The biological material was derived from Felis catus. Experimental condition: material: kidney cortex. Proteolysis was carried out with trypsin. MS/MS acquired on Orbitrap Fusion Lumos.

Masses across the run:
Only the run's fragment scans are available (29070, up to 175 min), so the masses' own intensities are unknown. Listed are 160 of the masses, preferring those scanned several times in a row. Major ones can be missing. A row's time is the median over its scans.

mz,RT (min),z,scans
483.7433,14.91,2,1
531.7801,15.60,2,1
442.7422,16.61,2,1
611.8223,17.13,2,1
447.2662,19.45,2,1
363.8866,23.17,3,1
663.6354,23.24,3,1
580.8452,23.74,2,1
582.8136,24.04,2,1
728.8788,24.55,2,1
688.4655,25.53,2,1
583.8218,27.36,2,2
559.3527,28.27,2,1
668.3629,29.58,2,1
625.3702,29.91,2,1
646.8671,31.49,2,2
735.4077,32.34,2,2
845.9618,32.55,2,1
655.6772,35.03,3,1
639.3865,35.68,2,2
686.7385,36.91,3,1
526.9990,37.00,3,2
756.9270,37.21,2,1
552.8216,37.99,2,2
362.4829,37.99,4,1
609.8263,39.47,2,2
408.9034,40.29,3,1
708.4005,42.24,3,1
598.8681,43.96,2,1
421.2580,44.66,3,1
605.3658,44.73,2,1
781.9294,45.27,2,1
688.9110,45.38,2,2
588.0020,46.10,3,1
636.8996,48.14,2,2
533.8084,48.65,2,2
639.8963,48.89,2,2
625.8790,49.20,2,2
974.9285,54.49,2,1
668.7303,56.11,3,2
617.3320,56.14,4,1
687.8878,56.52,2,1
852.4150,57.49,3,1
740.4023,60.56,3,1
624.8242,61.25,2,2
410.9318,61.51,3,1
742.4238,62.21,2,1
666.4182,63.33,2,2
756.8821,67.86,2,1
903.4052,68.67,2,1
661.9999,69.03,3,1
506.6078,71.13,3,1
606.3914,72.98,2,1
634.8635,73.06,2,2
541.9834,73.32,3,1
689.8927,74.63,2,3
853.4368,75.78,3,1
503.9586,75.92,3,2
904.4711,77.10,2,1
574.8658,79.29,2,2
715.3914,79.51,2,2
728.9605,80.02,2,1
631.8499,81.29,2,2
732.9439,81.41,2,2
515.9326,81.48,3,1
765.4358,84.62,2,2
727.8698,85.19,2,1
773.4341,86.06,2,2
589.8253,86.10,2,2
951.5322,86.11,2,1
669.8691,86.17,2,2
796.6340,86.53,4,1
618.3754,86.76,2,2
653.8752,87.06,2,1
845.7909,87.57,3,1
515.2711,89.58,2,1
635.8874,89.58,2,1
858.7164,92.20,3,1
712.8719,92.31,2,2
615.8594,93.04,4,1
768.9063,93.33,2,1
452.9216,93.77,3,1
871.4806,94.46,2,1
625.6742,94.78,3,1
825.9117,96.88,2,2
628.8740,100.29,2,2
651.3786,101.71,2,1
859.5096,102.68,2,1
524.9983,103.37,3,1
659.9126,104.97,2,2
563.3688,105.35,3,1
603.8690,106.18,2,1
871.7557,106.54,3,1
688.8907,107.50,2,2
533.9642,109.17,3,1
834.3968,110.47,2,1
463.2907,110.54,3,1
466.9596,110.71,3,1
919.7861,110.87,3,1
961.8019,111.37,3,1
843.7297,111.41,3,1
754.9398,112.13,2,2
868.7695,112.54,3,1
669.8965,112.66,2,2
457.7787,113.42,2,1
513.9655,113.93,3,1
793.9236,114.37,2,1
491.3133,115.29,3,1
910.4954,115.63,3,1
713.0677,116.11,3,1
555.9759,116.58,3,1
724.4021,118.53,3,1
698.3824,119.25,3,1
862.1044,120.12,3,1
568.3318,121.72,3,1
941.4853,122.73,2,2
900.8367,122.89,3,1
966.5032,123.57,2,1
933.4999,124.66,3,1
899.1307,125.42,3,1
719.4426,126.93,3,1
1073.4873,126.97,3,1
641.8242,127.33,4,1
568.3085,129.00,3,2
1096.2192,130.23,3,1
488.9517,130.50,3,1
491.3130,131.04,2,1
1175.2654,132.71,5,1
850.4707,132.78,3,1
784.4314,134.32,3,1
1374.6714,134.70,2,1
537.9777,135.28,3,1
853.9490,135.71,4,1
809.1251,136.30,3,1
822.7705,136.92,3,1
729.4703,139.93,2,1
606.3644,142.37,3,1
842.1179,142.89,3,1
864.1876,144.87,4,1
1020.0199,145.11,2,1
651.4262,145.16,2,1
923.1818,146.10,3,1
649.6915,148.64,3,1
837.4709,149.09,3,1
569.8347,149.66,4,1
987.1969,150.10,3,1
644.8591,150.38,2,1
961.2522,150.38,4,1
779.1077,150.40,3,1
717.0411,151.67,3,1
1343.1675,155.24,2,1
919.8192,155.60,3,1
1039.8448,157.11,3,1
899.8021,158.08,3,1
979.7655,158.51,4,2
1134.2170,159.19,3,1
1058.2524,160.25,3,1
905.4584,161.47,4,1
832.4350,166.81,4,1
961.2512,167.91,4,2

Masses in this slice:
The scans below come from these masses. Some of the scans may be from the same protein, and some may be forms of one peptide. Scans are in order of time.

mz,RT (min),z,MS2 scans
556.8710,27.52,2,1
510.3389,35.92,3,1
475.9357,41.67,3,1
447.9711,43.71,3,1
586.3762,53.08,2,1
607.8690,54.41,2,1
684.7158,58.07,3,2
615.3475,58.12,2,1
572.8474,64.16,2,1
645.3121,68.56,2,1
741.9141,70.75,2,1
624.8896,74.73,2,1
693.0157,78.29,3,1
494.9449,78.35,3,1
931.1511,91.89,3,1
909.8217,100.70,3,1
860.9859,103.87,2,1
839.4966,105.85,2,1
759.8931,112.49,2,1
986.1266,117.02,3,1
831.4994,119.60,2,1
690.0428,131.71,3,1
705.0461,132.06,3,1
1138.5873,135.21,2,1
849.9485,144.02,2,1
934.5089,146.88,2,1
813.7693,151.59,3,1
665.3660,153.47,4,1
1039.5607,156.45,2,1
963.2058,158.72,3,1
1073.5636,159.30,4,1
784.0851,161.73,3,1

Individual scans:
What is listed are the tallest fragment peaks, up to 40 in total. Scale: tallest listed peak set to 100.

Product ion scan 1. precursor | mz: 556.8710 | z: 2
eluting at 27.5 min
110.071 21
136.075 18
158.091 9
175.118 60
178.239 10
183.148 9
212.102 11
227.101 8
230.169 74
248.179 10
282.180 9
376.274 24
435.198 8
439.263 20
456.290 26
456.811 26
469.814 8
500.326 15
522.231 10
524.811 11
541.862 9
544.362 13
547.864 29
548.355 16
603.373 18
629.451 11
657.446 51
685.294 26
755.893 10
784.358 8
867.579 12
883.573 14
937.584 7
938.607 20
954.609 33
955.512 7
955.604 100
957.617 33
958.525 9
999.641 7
Sequences that fit: {"LSVK(+229.16)PLAR": "high, 98%"}
Protein: Acetyl-CoA acetyltransferase, mitochondrial (ACAT1, A0ABI7XE45)
Ion assignments: 175.118 [y1] | 456.290 [y4] | 456.811 [y6++] | 999.641 [y7] | 500.326 [y7++] | 657.446 [b4] | 867.579 [b6] | 469.814 [b7++] | 158.091 [y1-NH3] | 439.263 [y4-NH3] | 282.180 [b3-H2O] | 629.451 [a4] | 547.864 [prec-H2O++] | 548.355 [prec-NH3++] | 544.362 [int SVK(+229.16)] | 230.169 [intact tag]

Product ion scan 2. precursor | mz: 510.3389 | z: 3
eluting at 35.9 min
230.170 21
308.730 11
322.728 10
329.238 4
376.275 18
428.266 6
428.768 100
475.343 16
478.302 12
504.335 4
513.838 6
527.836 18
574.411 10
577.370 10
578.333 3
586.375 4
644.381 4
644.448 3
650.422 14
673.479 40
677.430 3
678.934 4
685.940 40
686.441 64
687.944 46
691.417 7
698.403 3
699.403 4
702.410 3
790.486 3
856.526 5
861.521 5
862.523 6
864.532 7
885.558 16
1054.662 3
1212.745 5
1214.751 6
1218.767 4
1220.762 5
Sequences that fit: {"(+229.16)-GK(+229.16)PDVVVK(+229.16)": "high, 99%"}
Protein: Acetyl-CoA acetyltransferase, mitochondrial (ACAT1, A0ABI7XE45)
Ion assignments: 376.275 [y1] | 475.343 [y2] | 574.411 [y3] | 673.479 [y4] | 885.558 [y6] | 644.448 [b2] | 322.728 [b2++] | 856.526 [b4] | 428.768 [b4++] | 478.302 [b5++] | 1054.662 [b6] | 527.836 [b6++] | 577.370 [b7++] | 504.335 [prec-H2O+++] | 230.170 [intact tag]

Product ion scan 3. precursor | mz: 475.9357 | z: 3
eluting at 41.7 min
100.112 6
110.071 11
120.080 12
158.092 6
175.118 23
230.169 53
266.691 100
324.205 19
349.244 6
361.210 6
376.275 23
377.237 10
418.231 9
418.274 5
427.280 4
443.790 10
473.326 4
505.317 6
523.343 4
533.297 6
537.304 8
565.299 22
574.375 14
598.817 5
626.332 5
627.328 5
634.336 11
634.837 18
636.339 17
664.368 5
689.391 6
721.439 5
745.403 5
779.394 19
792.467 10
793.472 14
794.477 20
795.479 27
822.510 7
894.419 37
Sequences that fit: {"(+229.16)-MGFVDDK(+229.16)R": "high, 99%"}
Protein: Dipeptidyl peptidase 4 (DPP4, Q9N2I7)
Ion assignments: 175.118 [y1] | 266.691 [y2++] | 324.205 [y3++] | 533.297 [y7++] | 361.210 [b1] | 418.231 [b2] | 565.299 [b3] | 664.368 [b4] | 779.394 [b5] | 894.419 [b6] | 158.092 [y1-NH3] | 745.403 [y4-NH3] | 537.304 [a3] | 120.080 [imm F] | 230.169 [intact tag]

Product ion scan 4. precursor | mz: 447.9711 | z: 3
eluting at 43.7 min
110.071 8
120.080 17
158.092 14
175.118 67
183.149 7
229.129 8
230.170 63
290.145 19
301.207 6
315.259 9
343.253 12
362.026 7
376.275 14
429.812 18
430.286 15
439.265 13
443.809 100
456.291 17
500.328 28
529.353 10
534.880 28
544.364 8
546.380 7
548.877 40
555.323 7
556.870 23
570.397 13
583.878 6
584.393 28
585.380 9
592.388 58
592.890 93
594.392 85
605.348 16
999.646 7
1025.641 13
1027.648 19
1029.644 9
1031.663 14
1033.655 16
Against scan 1, this peptide measures about 229.16 Da heavier. Shared peaks include that scan's y1, y4, y7 and y7++. Shifted by that mass, divided by the ion's charge: that scan's b7++ to 584.393.
Sequences that fit: {"(+229.16)-LSVK(+229.16)PLAR": "high, 99%"}
Protein: Acetyl-CoA acetyltransferase, mitochondrial (ACAT1, A0ABI7XE45)
Ion assignments: 175.118 [y1] | 456.291 [y4] | 999.646 [y7] | 500.328 [y7++] | 343.253 [b1] | 430.286 [b2] | 529.353 [b3] | 443.809 [b4++] | 548.877 [b6++] | 584.393 [b7++] | 158.092 [y1-NH3] | 229.129 [y2-NH3] | 439.265 [y4-NH3] | 315.259 [a1] | 544.364 [int SVK(+229.16)] | 230.170 [intact tag]

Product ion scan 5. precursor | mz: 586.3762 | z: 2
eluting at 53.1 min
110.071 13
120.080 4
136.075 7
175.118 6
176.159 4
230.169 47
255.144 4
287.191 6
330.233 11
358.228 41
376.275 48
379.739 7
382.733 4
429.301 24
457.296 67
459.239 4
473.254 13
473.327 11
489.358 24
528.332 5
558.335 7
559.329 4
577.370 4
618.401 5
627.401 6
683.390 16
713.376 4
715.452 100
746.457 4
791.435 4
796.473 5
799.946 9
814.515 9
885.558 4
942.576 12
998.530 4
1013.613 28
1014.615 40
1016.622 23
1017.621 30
Sequences that fit: {"(+229.16)-GAVPELK(+229.16)": "high, 99%"}
Protein: Hydroxysteroid dehydrogenase-like protein 2 (HSDL2, A0ABI7WY11)
Ion assignments: 376.275 [y1] | 489.358 [y2] | 618.401 [y3] | 715.452 [y4] | 814.515 [y5] | 885.558 [y6] | 287.191 [b1] | 358.228 [b2] | 457.296 [b3] | 683.390 [b5] | 796.473 [b6] | 330.233 [a2] | 429.301 [a3] | 577.370 [prec-H2O++] | 230.169 [intact tag]

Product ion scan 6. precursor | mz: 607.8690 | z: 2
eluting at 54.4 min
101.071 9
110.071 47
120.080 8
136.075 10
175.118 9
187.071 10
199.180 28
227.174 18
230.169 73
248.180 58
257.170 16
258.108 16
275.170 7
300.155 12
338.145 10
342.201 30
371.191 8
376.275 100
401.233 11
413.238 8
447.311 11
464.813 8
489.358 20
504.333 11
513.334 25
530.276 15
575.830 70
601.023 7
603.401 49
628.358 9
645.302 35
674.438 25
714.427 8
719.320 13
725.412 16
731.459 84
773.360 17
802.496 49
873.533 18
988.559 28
Sequences that fit: {"LLDAAGANLK(+229.16)": "high, 99%"}
Protein: Glyoxylate and hydroxypyruvate reductase (GRHPR, A0ABI7WQ12)
Ion assignments: 376.275 [y1] | 489.358 [y2] | 603.401 [y3] | 674.438 [y4] | 731.459 [y5] | 802.496 [y6] | 873.533 [y7] | 988.559 [y8] | 227.174 [b2] | 342.201 [b3] | 413.238 [b4] | 714.427 [y5-NH3] | 199.180 [a2] | 187.071 [int DA] | 258.108 [int DAA] | 300.155 [int LDA] | 371.191 [int LDAA] | 230.169 [intact tag]

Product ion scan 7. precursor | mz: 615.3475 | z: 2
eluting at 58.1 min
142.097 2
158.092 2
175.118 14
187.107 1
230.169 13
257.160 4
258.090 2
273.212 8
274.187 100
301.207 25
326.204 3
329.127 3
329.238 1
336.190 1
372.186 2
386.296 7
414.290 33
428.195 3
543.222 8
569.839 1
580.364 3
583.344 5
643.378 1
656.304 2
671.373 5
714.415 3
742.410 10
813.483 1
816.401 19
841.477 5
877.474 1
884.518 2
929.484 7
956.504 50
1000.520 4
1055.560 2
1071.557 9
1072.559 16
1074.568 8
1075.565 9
Sequences that fit: {"(+229.16)-ALPC(+57.02)AVDVR": "high, 99%"}
Protein: Hydroxysteroid dehydrogenase-like protein 2 (HSDL2, A0ABI7WY11)
Ion assignments: 175.118 [y1] | 274.187 [y2] | 816.401 [y7] | 929.484 [y8] | 301.207 [b1] | 414.290 [b2] | 671.373 [b4] | 742.410 [b5] | 841.477 [b6] | 956.504 [b7] | 158.092 [y1-NH3] | 257.160 [y2-NH3] | 372.186 [y3-NH3] | 273.212 [a1] | 386.296 [a2] | 643.378 [a4] | 714.415 [a5] | 813.483 [a6] | 258.090 [int PC(+57.02)] | 329.127 [int PC(+57.02)A] | 428.195 [int PC(+57.02)AV] | 543.222 [int PC(+57.02)AVD] | 230.169 [intact tag]

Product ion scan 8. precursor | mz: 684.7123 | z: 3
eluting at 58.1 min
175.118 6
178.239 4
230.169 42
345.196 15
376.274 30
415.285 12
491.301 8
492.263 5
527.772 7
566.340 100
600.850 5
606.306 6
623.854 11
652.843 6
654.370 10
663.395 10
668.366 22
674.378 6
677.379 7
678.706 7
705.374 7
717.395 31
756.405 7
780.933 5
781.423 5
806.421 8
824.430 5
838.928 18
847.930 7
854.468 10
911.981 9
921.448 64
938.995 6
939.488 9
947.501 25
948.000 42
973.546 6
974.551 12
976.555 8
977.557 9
Sequences that fit: {"(+229.16)-DFGGVTN(+0.98)GK(+229.16)PEDK(+229.16)": "high, 99%"}
Protein: Acyl-CoA dehydrogenase family member 9 (ACAD9, A0ABI7WV79)
Ion assignments: 376.274 [y1] | 491.301 [y2] | 717.395 [y4] | 566.340 [y6++] | 623.854 [y7++] | 674.378 [y8++] | 780.933 [y11++] | 854.468 [y12++] | 345.196 [b1] | 492.263 [b2] | 606.306 [b4] | 705.374 [b5] | 806.421 [b6] | 921.448 [b7] | 668.366 [b9++] | 838.928 [b12++] | 677.379 [a5] | 678.706 [prec-H2O+++] | 415.285 [int GK(+229.16)] | 230.169 [intact tag]

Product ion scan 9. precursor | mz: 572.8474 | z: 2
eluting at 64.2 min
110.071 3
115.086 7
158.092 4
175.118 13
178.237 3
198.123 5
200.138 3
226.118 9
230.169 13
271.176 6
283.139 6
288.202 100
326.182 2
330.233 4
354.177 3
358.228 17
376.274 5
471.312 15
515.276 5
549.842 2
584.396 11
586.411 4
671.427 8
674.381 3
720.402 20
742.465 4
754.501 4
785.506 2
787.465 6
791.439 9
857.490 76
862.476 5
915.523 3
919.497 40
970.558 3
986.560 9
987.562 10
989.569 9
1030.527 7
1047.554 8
Sequences that fit: {"(+229.16)-QILSADLR": "high, 99%"}
Protein: Aminopeptidase (NPEPPS, A0ABI7XWW4)
Ion assignments: 175.118 [y1] | 288.202 [y2] | 674.381 [y6] | 787.465 [y7] | 358.228 [b1] | 471.312 [b2] | 584.396 [b3] | 671.427 [b4] | 742.465 [b5] | 857.490 [b6] | 158.092 [y1-NH3] | 271.176 [y2-NH3] | 330.233 [a1] | 230.169 [intact tag]

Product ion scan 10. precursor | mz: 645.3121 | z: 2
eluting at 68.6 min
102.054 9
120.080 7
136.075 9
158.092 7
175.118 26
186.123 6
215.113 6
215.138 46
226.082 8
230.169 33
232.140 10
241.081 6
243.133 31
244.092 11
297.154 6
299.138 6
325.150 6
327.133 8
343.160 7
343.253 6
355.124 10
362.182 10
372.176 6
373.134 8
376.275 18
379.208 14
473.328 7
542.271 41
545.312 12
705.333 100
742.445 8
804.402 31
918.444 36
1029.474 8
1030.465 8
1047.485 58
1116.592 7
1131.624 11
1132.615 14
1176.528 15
Sequences that fit: {"LEENVYYFGR": "high, 99%"}
Protein: Acyl-CoA dehydrogenase family member 9 (ACAD9, A0ABI7WV79)
Ion assignments: 175.118 [y1] | 232.140 [y2] | 379.208 [y3] | 542.271 [y4] | 705.333 [y5] | 804.402 [y6] | 918.444 [y7] | 1047.485 [y8] | 1176.528 [y9] | 243.133 [b2] | 372.176 [b3] | 158.092 [y1-NH3] | 215.113 [y2-NH3] | 362.182 [y3-NH3] | 1029.474 [y8-H2O] | 1030.465 [y8-NH3] | 215.138 [a2] | 226.082 [int EN-H2O] | 244.092 [int EN] | 299.138 [int YY-CO] | 325.150 [int ENV-H2O] | 327.133 [int YY] | 343.160 [int ENV] | 355.124 [int EEN-H2O] | 373.134 [int EEN] | 102.054 [imm E] | 120.080 [imm F] | 136.075 [imm Y]

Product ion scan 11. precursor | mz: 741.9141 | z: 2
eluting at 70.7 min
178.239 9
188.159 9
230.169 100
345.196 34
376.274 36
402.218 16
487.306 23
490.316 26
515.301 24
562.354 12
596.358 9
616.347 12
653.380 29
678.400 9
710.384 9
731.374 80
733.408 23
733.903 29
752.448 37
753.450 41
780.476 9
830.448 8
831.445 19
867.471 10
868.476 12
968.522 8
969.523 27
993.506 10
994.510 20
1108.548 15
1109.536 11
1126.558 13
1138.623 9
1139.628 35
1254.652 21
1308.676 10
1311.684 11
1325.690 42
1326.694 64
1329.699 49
Sequences that fit: {"(+229.16)-DGLTDVYNK(+229.16)": "high, 99%"}
Protein: Acetyl-CoA acetyltransferase, mitochondrial (ACAT1, A0ABI7XE45)
Ion assignments: 376.274 [y1] | 490.316 [y2] | 653.380 [y3] | 752.448 [y4] | 867.471 [y5] | 968.522 [y6] | 1138.623 [y8] | 345.196 [b1] | 402.218 [b2] | 515.301 [b3] | 616.347 [b4] | 731.374 [b5] | 830.448 [b6] | 993.506 [b7] | 487.306 [a3] | 230.169 [intact tag]

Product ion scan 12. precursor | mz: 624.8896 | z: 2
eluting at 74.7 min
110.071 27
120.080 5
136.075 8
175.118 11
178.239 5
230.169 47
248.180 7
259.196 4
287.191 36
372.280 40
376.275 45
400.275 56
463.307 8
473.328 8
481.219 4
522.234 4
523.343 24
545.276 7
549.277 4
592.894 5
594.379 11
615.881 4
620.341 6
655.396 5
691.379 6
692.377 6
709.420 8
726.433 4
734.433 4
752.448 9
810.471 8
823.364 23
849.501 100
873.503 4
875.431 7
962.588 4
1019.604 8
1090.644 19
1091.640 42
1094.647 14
Sequences that fit: {"(+229.16)-GIPGTAFK(+229.16)": "high, 99%"}
Protein: Glycine cleavage system P protein (GLDC, A0ABI7X759)
Ion assignments: 376.275 [y1] | 523.343 [y2] | 594.379 [y3] | 752.448 [y5] | 849.501 [y6] | 962.588 [y7] | 287.191 [b1] | 400.275 [b2] | 655.396 [b5] | 726.433 [b6] | 873.503 [b7] | 734.433 [y5-H2O] | 259.196 [a1] | 372.280 [a2] | 615.881 [prec-H2O++] | 120.080 [imm F] | 230.169 [intact tag]

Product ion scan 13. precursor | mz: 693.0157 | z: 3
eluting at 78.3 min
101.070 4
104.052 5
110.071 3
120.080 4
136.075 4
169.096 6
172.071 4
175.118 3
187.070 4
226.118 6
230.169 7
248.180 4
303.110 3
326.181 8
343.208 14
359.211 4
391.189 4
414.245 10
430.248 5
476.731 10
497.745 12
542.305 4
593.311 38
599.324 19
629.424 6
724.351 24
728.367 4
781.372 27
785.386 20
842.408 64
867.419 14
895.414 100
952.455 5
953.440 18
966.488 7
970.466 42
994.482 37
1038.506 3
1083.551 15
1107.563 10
Sequences that fit: {"(+229.16)-EAYMGNVLQGGEGQAPAR": "high, 99%"}
Protein: Acetyl-CoA acetyltransferase, mitochondrial (ACAT1, A0ABI7XE45)
Ion assignments: 175.118 [y1] | 343.208 [y3] | 414.245 [y4] | 542.305 [y5] | 599.324 [y6] | 728.367 [y7] | 785.386 [y8] | 842.408 [y9] | 970.466 [y10] | 1083.551 [y11] | 359.211 [b1] | 430.248 [b2] | 593.311 [b3] | 724.351 [b4] | 781.372 [b5] | 895.414 [b6] | 994.482 [b7] | 1107.563 [b8] | 326.181 [y3-NH3] | 952.455 [y10-H2O] | 953.440 [y10-NH3] | 476.731 [y10-H2O++] | 867.419 [a6] | 966.488 [a7] | 169.096 [int AP] | 172.071 [int GN] | 187.070 [int GE] | 303.110 [int MGN] | 101.070 [imm Q] | 104.052 [imm M] | 136.075 [imm Y] | 230.169 [intact tag]

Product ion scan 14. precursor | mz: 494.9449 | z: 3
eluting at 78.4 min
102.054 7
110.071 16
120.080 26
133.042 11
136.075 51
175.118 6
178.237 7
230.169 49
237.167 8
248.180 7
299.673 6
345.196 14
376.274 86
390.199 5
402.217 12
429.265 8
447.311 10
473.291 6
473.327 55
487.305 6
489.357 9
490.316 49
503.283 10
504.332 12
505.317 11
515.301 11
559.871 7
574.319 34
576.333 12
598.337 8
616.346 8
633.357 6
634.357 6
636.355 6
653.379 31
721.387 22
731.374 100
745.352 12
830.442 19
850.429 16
The same neutral mass as scan 11, at another charge, but 8 min later. Shared peaks include scan 11's b2, b3, b4, b5, b6, y1, y2 and y3.
Sequences that fit: {"(+229.16)-DGLTDVYNK(+229.16)": "high, 99%"}
Protein: Acetyl-CoA acetyltransferase, mitochondrial (ACAT1, A0ABI7XE45)
Ion assignments: 376.274 [y1] | 490.316 [y2] | 653.379 [y3] | 345.196 [b1] | 402.217 [b2] | 515.301 [b3] | 616.346 [b4] | 731.374 [b5] | 830.442 [b6] | 473.291 [y2-NH3] | 636.355 [y3-NH3] | 598.337 [b4-H2O] | 487.305 [a3] | 136.075 [imm Y] | 230.169 [intact tag]

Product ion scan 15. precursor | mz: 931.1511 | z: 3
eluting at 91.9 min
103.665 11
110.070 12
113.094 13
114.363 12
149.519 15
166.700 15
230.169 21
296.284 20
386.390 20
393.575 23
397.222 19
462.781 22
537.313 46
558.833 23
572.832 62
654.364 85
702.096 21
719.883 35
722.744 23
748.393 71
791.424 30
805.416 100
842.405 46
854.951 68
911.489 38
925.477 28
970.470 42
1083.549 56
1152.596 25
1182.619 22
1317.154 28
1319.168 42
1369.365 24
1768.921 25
Compared with scan 13, this peptide measures about 714.41 Da heavier. The peaks in common include that scan's y9, y10 and y11.
Sequences that fit: {"(+229.16)-EEVK(+229.16)EAYMGNVLQGGEGQAPAR": "fairly high, 90%"}
Protein: Acetyl-CoA acetyltransferase, mitochondrial (ACAT1, A0ABI7XE45)
Ion assignments: 842.405 [y9] | 970.470 [y10] | 1083.549 [y11] | 1182.619 [y12] | 1152.596 [y20++] | 537.313 [b5++] | 572.832 [b6++] | 654.364 [b7++] | 719.883 [b8++] | 748.393 [b9++] | 805.416 [b10++] | 854.951 [b11++] | 911.489 [b12++] | 397.222 [y4-NH3] | 925.477 [prec-NH3+++] | 230.169 [intact tag]

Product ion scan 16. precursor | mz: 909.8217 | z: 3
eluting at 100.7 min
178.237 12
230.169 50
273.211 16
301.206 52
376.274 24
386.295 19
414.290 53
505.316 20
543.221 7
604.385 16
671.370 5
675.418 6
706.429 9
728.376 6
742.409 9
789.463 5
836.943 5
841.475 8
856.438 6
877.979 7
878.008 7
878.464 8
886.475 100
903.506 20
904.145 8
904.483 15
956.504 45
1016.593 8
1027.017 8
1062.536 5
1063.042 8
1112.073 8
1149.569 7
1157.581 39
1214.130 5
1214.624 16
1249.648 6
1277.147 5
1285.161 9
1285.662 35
Compared with scan 7, this peptide measures about 1497.76 Da heavier. The peaks in common include that scan's b1, b2, b4, b5, b6 and b7.
Sequences that fit: {"(+229.16)-ALPC(+57.02)AVDVRDEQQINNAVEK(+229.16)": "high, 99%"}
Protein: Hydroxysteroid dehydrogenase-like protein 2 (HSDL2, A0ABI7WY11)
Ion assignments: 376.274 [y1] | 505.316 [y2] | 604.385 [y3] | 675.418 [y4] | 789.463 [y5] | 903.506 [y6] | 1016.593 [y7] | 836.943 [y12++] | 886.475 [y13++] | 1157.581 [y18++] | 1214.130 [y19++] | 301.206 [b1] | 414.290 [b2] | 671.370 [b4] | 742.409 [b5] | 841.475 [b6] | 956.504 [b7] | 728.376 [b11++] | 856.438 [b13++] | 1027.017 [b16++] | 1062.536 [b17++] | 1112.073 [b18++] | 273.211 [a1] | 386.295 [a2] | 904.145 [prec-NH3+++] | 543.221 [int PC(+57.02)AVD] | 230.169 [intact tag] | 904.483 [prec-NH3+++ isotope] | 1063.042 [b17++ isotope]

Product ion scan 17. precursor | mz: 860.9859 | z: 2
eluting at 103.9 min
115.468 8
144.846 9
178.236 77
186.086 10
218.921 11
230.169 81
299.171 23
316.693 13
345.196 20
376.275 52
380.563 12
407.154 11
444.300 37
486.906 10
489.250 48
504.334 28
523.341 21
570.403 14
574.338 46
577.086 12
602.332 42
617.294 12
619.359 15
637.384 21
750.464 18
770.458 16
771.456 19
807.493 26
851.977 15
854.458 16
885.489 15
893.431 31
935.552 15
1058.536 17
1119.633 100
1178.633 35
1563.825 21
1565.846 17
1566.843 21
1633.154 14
Sequences that fit: {"(+229.16)-DSGLPSQGLNFK(+229.16)": "high, 99%"}
Protein: Disks large homolog 1 (DLG1, A0ABI7X870)
Ion assignments: 376.275 [y1] | 523.341 [y2] | 637.384 [y3] | 750.464 [y4] | 807.493 [y5] | 935.552 [y6] | 1119.633 [y8] | 345.196 [b1] | 489.250 [b3] | 602.332 [b4] | 574.338 [a4] | 851.977 [prec-H2O++] | 299.171 [int QGL] | 230.169 [intact tag]

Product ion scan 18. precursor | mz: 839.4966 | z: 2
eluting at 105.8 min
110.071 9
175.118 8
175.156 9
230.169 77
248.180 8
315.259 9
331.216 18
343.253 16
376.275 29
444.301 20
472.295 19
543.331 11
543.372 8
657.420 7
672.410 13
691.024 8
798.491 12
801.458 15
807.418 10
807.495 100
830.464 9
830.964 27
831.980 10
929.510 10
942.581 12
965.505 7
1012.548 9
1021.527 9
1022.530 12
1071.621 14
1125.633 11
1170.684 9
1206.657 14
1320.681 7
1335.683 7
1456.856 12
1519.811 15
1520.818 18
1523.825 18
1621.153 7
Sequences that fit: {"(+229.16)-TIVEEQM(+15.99)ILK(+229.16)": "high, 99%"}
Protein: Acyl-CoA dehydrogenase family member 9 (ACAD9, A0ABI7WV79)
Ion assignments: 376.275 [y1] | 331.216 [b1] | 444.301 [b2] | 543.372 [b3] | 672.410 [b4] | 801.458 [b5] | 929.510 [b6] | 942.581 [y6-CH4SO] | 1071.621 [y7-CH4SO] | 1170.684 [y8-CH4SO] | 1012.548 [b7-CH4SO] | 1125.633 [b8-CH4SO] | 807.495 [prec-CH4SO++] | 230.169 [intact tag]

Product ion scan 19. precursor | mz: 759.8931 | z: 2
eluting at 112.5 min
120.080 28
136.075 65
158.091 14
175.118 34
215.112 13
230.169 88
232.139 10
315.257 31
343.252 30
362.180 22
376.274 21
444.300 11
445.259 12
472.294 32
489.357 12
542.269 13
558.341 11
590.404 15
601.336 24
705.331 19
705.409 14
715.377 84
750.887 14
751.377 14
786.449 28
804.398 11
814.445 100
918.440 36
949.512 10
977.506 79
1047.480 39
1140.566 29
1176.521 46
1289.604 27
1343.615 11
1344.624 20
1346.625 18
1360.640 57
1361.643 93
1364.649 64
Relative to scan 10, this peptide measures about 229.16 Da heavier. Recurring here: that scan's y1, y2, y4, y5, y6, y7, y8 and y9. Shifted by that mass: that scan's b2 to 472.294, b3 to 601.336.
Sequences that fit: {"(+229.16)-LEENVYYFGR": "high, 99%"}
Protein: Acyl-CoA dehydrogenase family member 9 (ACAD9, A0ABI7WV79)
Ion assignments: 175.118 [y1] | 232.139 [y2] | 542.269 [y4] | 705.331 [y5] | 804.398 [y6] | 918.440 [y7] | 1047.480 [y8] | 1176.521 [y9] | 343.252 [b1] | 472.294 [b2] | 601.336 [b3] | 715.377 [b4] | 814.445 [b5] | 977.506 [b6] | 1140.566 [b7] | 158.091 [y1-NH3] | 215.112 [y2-NH3] | 362.180 [y3-NH3] | 315.257 [a1] | 444.300 [a2] | 786.449 [a5] | 949.512 [a6] | 750.887 [prec-H2O++] | 751.377 [prec-NH3++] | 120.080 [imm F] | 136.075 [imm Y] | 230.169 [intact tag]

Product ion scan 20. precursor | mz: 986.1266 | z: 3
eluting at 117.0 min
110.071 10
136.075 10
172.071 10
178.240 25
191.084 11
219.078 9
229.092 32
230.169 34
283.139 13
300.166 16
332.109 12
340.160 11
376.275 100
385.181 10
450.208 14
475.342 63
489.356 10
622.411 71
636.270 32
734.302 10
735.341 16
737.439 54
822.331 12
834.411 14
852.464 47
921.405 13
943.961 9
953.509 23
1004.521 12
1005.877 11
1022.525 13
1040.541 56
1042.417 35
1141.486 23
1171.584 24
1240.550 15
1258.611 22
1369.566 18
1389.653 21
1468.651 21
Sequences that fit: {"GGNVGYGEPSHQADVVMSMSTDDFVK(+229.16)": "high, 99%"}
Protein: Hydroxysteroid dehydrogenase-like protein 2 (HSDL2, A0ABI7WY11)
Ion assignments: 376.275 [y1] | 475.342 [y2] | 622.411 [y3] | 737.439 [y4] | 852.464 [y5] | 953.509 [y6] | 1040.541 [y7] | 1171.584 [y8] | 1258.611 [y9] | 1389.653 [y10] | 229.092 [b3] | 385.181 [b5] | 734.302 [b8] | 1369.566 [b14] | 1468.651 [b15] | 1022.525 [y7-H2O] | 172.071 [int GN] | 191.084 [int MS-CO] | 219.078 [int MS] | 332.109 [int TDD] | 450.208 [int PSHQ] | 636.270 [int PSHQAD] | 110.071 [imm H] | 136.075 [imm Y] | 230.169 [intact tag]

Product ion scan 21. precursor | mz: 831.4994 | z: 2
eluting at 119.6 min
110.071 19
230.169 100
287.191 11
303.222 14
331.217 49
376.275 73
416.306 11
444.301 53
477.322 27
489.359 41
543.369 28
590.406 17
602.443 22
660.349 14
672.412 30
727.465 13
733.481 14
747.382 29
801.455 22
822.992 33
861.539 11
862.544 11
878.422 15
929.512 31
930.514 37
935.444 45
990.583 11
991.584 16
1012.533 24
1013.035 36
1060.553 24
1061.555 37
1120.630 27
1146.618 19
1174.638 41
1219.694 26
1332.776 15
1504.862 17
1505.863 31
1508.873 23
Against scan 18, this peptide measures about 15.99 Da lighter. Recurring here: scan 18's b1, b2, b3, b4, b5, b6 and y1.
Sequences that fit: {"(+229.16)-TIVEEQMILK(+229.16)": "high, 99%"}
Protein: Acyl-CoA dehydrogenase family member 9 (ACAD9, A0ABI7WV79)
Ion assignments: 376.275 [y1] | 489.359 [y2] | 602.443 [y3] | 733.481 [y4] | 861.539 [y5] | 990.583 [y6] | 331.217 [b1] | 444.301 [b2] | 543.369 [b3] | 672.412 [b4] | 801.455 [b5] | 929.512 [b6] | 1060.553 [b7] | 303.222 [a1] | 416.306 [a2] | 230.169 [intact tag] | 862.544 [y5 isotope]

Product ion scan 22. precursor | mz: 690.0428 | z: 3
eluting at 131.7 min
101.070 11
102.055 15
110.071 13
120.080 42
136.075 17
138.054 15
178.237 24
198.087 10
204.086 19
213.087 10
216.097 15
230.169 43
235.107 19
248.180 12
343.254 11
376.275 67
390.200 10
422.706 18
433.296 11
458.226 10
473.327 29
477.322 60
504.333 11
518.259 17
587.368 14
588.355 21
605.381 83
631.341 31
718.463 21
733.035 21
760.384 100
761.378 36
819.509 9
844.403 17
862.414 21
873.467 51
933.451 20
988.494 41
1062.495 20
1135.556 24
Sequences that fit: {"(+229.16)-C(+57.02)QLEIN(+0.98)FNTLQTK(+229.16)": "high, 99%"}
Protein: Actinin alpha 4 (ACTN4, A0ABI8AA22)
Ion assignments: 376.275 [y1] | 477.322 [y2] | 605.381 [y3] | 718.463 [y4] | 819.509 [y5] | 390.200 [b1] | 518.259 [b2] | 631.341 [b3] | 760.384 [b4] | 873.467 [b5] | 988.494 [b6] | 1135.556 [b7] | 587.368 [y3-H2O] | 588.355 [y3-NH3] | 198.087 [int NT-H2O] | 216.097 [int NT] | 101.070 [imm Q] | 102.055 [imm E] | 120.080 [imm F] | 230.169 [intact tag]

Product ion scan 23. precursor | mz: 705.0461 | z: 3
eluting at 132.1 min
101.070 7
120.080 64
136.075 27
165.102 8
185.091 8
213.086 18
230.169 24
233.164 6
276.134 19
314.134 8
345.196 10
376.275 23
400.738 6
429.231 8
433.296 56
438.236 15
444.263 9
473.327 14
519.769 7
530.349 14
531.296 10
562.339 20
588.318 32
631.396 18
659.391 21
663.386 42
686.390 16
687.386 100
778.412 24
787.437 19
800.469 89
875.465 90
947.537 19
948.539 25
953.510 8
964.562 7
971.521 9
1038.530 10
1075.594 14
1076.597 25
Sequences that fit: {"(+229.16)-DVSGVLFQYPDTEGK(+229.16)": "high, 99%"}
Protein: Glycine cleavage system P protein (GLDC, A0ABI7X759)
Ion assignments: 376.275 [y1] | 433.296 [y2] | 562.339 [y3] | 663.386 [y4] | 778.412 [y5] | 875.465 [y6] | 438.236 [y6++] | 1038.530 [y7] | 519.769 [y7++] | 345.196 [b1] | 444.263 [b2] | 531.296 [b3] | 588.318 [b4] | 687.386 [b5] | 800.469 [b6] | 947.537 [b7] | 1075.594 [b8] | 429.231 [y6-H2O++] | 659.391 [a5] | 185.091 [int PD-CO] | 213.086 [int PD] | 276.134 [int FQ] | 314.134 [int PDT] | 101.070 [imm Q] | 120.080 [imm F] | 136.075 [imm Y] | 230.169 [intact tag]

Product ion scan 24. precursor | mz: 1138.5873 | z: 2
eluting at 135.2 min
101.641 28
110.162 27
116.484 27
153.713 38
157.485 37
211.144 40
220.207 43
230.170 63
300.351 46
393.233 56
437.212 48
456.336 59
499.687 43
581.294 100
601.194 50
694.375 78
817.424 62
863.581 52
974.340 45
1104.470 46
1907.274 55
Sequences that fit: {"(+229.16)-YMGLPTPQDNLDYYK(+229.16)": "fairly high, 90%"}
Protein: Dipeptidyl peptidase 4 (DPP4, Q9N2I7)
Ion assignments: 817.424 [y4] | 393.233 [b1] | 581.294 [b3] | 694.375 [b4] | 230.170 [intact tag]

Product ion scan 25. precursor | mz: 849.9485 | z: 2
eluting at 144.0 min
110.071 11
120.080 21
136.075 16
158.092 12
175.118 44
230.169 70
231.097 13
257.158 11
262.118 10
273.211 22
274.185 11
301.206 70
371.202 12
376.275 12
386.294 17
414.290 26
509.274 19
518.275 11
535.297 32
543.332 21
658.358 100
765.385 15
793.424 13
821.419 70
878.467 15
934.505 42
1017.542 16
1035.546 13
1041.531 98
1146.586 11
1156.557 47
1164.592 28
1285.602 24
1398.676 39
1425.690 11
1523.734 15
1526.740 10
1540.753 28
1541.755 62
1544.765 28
Sequences that fit: {"(+229.16)-ALEDYITEFNVR": "high, 99%"}
Protein: Complement component C9 (C9, A0ABI8A5A3)
Ion assignments: 175.118 [y1] | 274.185 [y2] | 535.297 [y4] | 765.385 [y6] | 878.467 [y7] | 1041.531 [y8] | 1156.557 [y9] | 1285.602 [y10] | 1398.676 [y11] | 301.206 [b1] | 414.290 [b2] | 543.332 [b3] | 658.358 [b4] | 821.419 [b5] | 934.505 [b6] | 1035.546 [b7] | 1164.592 [b8] | 1425.690 [b10] | 158.092 [y1-NH3] | 257.158 [y2-NH3] | 371.202 [y3-NH3] | 518.275 [y4-NH3] | 1017.542 [b7-H2O] | 1146.586 [b8-H2O] | 273.211 [a1] | 386.294 [a2] | 793.424 [a5] | 231.097 [int TE] | 262.118 [int FN] | 120.080 [imm F] | 136.075 [imm Y] | 230.169 [intact tag]

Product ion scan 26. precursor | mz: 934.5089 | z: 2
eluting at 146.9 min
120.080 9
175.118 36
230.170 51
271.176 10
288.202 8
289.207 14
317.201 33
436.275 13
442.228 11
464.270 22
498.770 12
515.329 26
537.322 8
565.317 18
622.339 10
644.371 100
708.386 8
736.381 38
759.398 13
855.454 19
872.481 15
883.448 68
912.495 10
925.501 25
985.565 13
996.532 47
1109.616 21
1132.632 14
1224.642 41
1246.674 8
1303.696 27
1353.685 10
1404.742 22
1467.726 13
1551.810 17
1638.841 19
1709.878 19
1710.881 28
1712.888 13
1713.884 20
Sequences that fit: {"(+229.16)-SFTGNFIIDENILR": "high, 99%"}
Protein: Hydroxysteroid dehydrogenase-like protein 2 (HSDL2, A0ABI7WY11)
Ion assignments: 175.118 [y1] | 288.202 [y2] | 515.329 [y4] | 644.371 [y5] | 759.398 [y6] | 872.481 [y7] | 985.565 [y8] | 1132.632 [y9] | 1246.674 [y10] | 1303.696 [y11] | 1404.742 [y12] | 1551.810 [y13] | 317.201 [b1] | 464.270 [b2] | 565.317 [b3] | 622.339 [b4] | 736.381 [b5] | 883.448 [b6] | 996.532 [b7] | 1109.616 [b8] | 1224.642 [b9] | 1353.685 [b10] | 1467.726 [b11] | 271.176 [y2-NH3] | 855.454 [y7-NH3] | 289.207 [a1] | 436.275 [a2] | 537.322 [a3] | 708.386 [a5] | 925.501 [prec-H2O++] | 120.080 [imm F] | 230.170 [intact tag]

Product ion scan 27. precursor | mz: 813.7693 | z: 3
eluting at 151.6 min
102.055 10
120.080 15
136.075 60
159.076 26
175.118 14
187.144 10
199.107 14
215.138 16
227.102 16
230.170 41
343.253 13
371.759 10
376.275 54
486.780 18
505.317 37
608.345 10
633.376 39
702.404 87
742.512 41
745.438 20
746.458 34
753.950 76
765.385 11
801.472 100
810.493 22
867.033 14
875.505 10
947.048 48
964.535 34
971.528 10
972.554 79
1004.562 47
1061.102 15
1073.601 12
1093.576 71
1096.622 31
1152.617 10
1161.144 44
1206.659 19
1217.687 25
Sequences that fit: {"(+229.16)-LMLDVYELC(+57.02)TPELQEK(+229.16)": "high, 99%"}
Protein: Ubiquitin carboxyl-terminal hydrolase (USP14, A0ABI7WMJ3)
Ion assignments: 376.275 [y1] | 505.317 [y2] | 633.376 [y3] | 746.458 [y4] | 875.505 [y5] | 972.554 [y6] | 486.780 [y6++] | 1073.601 [y7] | 343.253 [b1] | 702.404 [b4] | 801.472 [b5] | 964.535 [b6] | 1093.576 [b7] | 1206.659 [b8] | 199.107 [int TP] | 227.102 [int PE] | 102.055 [imm E] | 136.075 [imm Y] | 230.170 [intact tag]

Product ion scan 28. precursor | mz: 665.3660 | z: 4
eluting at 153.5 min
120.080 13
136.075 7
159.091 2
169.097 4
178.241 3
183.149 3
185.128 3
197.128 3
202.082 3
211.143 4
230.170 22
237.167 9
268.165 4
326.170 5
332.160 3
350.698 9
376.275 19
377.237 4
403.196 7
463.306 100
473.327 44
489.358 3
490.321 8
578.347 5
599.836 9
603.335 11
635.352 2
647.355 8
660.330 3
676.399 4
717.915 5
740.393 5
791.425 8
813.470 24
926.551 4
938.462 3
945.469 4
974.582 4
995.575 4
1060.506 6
Sequences that fit: {"IAAFADAAVDPIDFPVAPAYAVPK(+229.16)": "fairly high, 85%", "anything else": "very low, 15%"}
Protein: Acetyl-CoA acetyltransferase, mitochondrial (ACAT1, A0ABI7XE45)
Ion assignments: 376.275 [y1] | 473.327 [y2] | 237.167 [y2++] | 974.582 [y7] | 185.128 [b2] | 660.330 [b7] | 945.469 [b10] | 268.165 [int PVA] | 326.170 [int DPI] | 332.160 [int PAY] | 403.196 [int APAY] | 120.080 [imm F] | 136.075 [imm Y] | 230.170 [intact tag]

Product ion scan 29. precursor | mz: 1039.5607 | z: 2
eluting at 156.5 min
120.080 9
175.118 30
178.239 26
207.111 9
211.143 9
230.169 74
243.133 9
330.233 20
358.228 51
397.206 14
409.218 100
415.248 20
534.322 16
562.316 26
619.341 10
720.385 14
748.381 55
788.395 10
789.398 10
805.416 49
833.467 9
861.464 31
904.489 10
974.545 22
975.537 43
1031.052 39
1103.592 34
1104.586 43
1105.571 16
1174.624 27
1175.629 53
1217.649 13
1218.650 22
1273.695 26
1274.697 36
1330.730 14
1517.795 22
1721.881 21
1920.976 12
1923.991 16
Sequences that fit: {"(+229.16)-QGFGELLEAVPLADSFR": "high, 99%"}
Protein: DNA-(apurinic or apyrimidinic site) endonuclease (APEX1, A0ABI7XEN7)
Ion assignments: 175.118 [y1] | 409.218 [y3] | 805.416 [y7] | 904.489 [y8] | 1217.649 [y11] | 1330.730 [y12] | 358.228 [b1] | 415.248 [b2] | 562.316 [b3] | 619.341 [b4] | 748.381 [b5] | 861.464 [b6] | 974.545 [b7] | 1103.592 [b8] | 1174.624 [b9] | 1273.695 [b10] | 788.395 [y7-NH3] | 330.233 [a1] | 534.322 [a3] | 720.385 [a5] | 833.467 [a6] | 1031.052 [prec-NH3++] | 211.143 [int PL] | 243.133 [int EL] | 397.206 [int EAVP] | 120.080 [imm F] | 230.169 [intact tag] | 1274.697 [b10 isotope]

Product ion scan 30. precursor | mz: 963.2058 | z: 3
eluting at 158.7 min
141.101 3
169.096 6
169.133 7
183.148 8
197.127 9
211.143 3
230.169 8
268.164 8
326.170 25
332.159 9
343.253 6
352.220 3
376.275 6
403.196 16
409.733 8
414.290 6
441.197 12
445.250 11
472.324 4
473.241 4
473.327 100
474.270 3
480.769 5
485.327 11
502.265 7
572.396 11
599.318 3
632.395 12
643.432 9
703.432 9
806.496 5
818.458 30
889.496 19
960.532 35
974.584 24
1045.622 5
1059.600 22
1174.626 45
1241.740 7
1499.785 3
Against scan 28, this peptide measures about 229.16 Da heavier. Shared peaks include that scan's y1, y2 and y7. Shifted by that mass: scan 28's b2 to 414.290, b7 to 889.496, b10 to 1174.626.
Sequences that fit: {"(+229.16)-IAAFADAAVDPIDFPVAPAYAVPK(+229.16)": "high, 99%"}
Protein: Acetyl-CoA acetyltransferase, mitochondrial (ACAT1, A0ABI7XE45)
Ion assignments: 376.275 [y1] | 473.327 [y2] | 572.396 [y3] | 643.432 [y4] | 806.496 [y5] | 974.584 [y7] | 1045.622 [y8] | 1241.740 [y10] | 343.253 [b1] | 414.290 [b2] | 485.327 [b3] | 632.395 [b4] | 703.432 [b5] | 818.458 [b6] | 889.496 [b7] | 960.532 [b8] | 1059.600 [b9] | 1174.626 [b10] | 1499.785 [b13] | 141.101 [int AP-CO] | 169.096 [int AP] | 169.133 [int PV-CO] | 183.148 [int PI-CO] | 197.127 [int PV] | 211.143 [int PI] | 268.164 [int PVA] | 326.170 [int DPI] | 332.159 [int PAY] | 403.196 [int APAY] | 441.197 [int DPID] | 473.241 [int PIDF] | 502.265 [int PAYAV] | 599.318 [int PVAPAY] | 230.169 [intact tag]

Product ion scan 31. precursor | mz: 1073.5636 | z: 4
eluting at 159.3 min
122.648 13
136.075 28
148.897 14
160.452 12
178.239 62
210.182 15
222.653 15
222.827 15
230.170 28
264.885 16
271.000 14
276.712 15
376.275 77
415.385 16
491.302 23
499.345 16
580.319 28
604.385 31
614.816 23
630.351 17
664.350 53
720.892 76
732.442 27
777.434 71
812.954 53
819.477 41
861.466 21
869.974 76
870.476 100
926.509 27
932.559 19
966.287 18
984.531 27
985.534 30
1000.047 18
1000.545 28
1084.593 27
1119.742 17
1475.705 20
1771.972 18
Sequences that fit: {"(+229.16)-VGLPNHDHEVLLANIFC(+57.02)AEAYYQNLFTLSQLDK(+229.16)": "fairly high, 90%"}
Protein: Acyl-CoA dehydrogenase family member 9 (ACAD9, A0ABI7WV79)
Ion assignments: 376.275 [y1] | 491.302 [y2] | 604.385 [y3] | 732.442 [y4] | 819.477 [y5] | 932.559 [y6] | 499.345 [b3] | 614.816 [b9++] | 664.350 [b10++] | 720.892 [b11++] | 777.434 [b12++] | 812.954 [b13++] | 869.974 [b14++] | 580.319 [b14+++] | 926.509 [b15++] | 1000.047 [b16++] | 861.466 [b14-NH3++] | 136.075 [imm Y] | 230.170 [intact tag] | 870.476 [b14++ isotope] | 1000.545 [b16++ isotope]

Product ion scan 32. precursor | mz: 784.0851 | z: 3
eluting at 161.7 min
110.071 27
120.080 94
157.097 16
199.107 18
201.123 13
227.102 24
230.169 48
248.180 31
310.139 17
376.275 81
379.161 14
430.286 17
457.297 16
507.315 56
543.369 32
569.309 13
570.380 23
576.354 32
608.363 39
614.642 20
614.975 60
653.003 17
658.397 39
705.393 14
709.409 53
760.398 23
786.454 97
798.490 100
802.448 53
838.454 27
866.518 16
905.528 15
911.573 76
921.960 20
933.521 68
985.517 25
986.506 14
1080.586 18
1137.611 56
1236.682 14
Sequences that fit: {"(+229.16)-SLIDQFFGVEFETTMK(+229.16)": "high, 99%"}
Protein: Ubiquitin carboxyl-terminal hydrolase (USP14, A0ABI7WMJ3)
Ion assignments: 376.275 [y1] | 507.315 [y2] | 608.363 [y3] | 709.409 [y4] | 838.454 [y5] | 985.517 [y6] | 430.286 [b2] | 543.369 [b3] | 658.397 [b4] | 786.454 [b5] | 933.521 [b6] | 1080.586 [b7] | 1137.611 [b8] | 1236.682 [b9] | 905.528 [a6] | 157.097 [int GV] | 120.080 [imm F] | 230.169 [intact tag]

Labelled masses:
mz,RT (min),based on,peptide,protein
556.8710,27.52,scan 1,LSVK(+229.16)PLAR,ACAT1
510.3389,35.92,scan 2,(+229.16)-GK(+229.16)PDVVVK(+229.16),ACAT1
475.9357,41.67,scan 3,(+229.16)-MGFVDDK(+229.16)R,DPP4
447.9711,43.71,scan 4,(+229.16)-LSVK(+229.16)PLAR,ACAT1
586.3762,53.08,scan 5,(+229.16)-GAVPELK(+229.16),HSDL2
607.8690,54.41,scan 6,LLDAAGANLK(+229.16),GRHPR
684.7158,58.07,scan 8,(+229.16)-DFGGVTN(+0.98)GK(+229.16)PEDK(+229.16),ACAD9
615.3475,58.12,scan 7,(+229.16)-ALPC(+57.02)AVDVR,HSDL2
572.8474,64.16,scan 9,(+229.16)-QILSADLR,NPEPPS
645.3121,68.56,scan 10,LEENVYYFGR,ACAD9
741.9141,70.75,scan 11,(+229.16)-DGLTDVYNK(+229.16),ACAT1
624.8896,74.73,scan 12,(+229.16)-GIPGTAFK(+229.16),GLDC
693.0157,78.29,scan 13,(+229.16)-EAYMGNVLQGGEGQAPAR,ACAT1
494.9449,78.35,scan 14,(+229.16)-DGLTDVYNK(+229.16),ACAT1
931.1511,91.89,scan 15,(+229.16)-EEVK(+229.16)EAYMGNVLQGGEGQAPAR,ACAT1
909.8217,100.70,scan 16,(+229.16)-ALPC(+57.02)AVDVRDEQQINNAVEK(+229.16),HSDL2
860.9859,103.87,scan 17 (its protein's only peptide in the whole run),(+229.16)-DSGLPSQGLNFK(+229.16),DLG1 (rests on one peptide)
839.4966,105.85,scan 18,(+229.16)-TIVEEQM(+15.99)ILK(+229.16),ACAD9
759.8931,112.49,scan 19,(+229.16)-LEENVYYFGR,ACAD9
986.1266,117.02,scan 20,GGNVGYGEPSHQADVVMSMSTDDFVK(+229.16),HSDL2
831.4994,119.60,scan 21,(+229.16)-TIVEEQMILK(+229.16),ACAD9
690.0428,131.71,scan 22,(+229.16)-C(+57.02)QLEIN(+0.98)FNTLQTK(+229.16),ACTN4
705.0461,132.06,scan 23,(+229.16)-DVSGVLFQYPDTEGK(+229.16),GLDC
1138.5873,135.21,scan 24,(+229.16)-YMGLPTPQDNLDYYK(+229.16),DPP4
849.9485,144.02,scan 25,(+229.16)-ALEDYITEFNVR,Complement component C9 (A0ABI8A5A3)
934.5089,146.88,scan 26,(+229.16)-SFTGNFIIDENILR,HSDL2
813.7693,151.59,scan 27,(+229.16)-LMLDVYELC(+57.02)TPELQEK(+229.16),USP14
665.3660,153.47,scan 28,IAAFADAAVDPIDFPVAPAYAVPK(+229.16),ACAT1
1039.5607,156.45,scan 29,(+229.16)-QGFGELLEAVPLADSFR,APEX1
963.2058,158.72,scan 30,(+229.16)-IAAFADAAVDPIDFPVAPAYAVPK(+229.16),ACAT1
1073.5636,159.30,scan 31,(+229.16)-VGLPNHDHEVLLANIFC(+57.02)AEAYYQNLFTLSQLDK(+229.16),ACAD9
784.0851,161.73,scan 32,(+229.16)-SLIDQFFGVEFETTMK(+229.16),USP14

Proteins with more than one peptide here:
- Scans 1, 2, 4, 11, 13, 14, 15, 28 and 30: 6 peptides of Acetyl-CoA acetyltransferase, mitochondrial (ACAT1, A0ABI7XE45). These scans cover residues 84-105, 182-190, 244-251 and 304-335 of its 427 residues.
- Scans 3 and 24: 2 peptides of Dipeptidyl peptidase 4 (DPP4, Q9N2I7). These scans cover residues 615-622 and 669-683 of its 765 residues.
- Scans 5, 7, 16, 20 and 26: 5 peptides of Hydroxysteroid dehydrogenase-like protein 2 (HSDL2, A0ABI7WY11). These scans cover residues 68-87, 237-250, 289-295 and 353-378 of its 418 residues.
- Scans 8, 10, 18, 19, 21 and 31: 4 peptides of Acyl-CoA dehydrogenase family member 9 (ACAD9, A0ABI7WV79). These scans cover residues 250-262, 501-510, 522-531 and 556-588 of its 621 residues.
- Scans 12 and 23: 2 peptides of Glycine cleavage system P protein (GLDC, A0ABI7X759). These scans cover residues 257-271 and 506-513 of its 1019 residues.
- Scans 27 and 32: 2 peptides of Ubiquitin carboxyl-terminal hydrolase (USP14, A0ABI7WMJ3). These scans cover residues 320-335 and 430-445 of its 573 residues.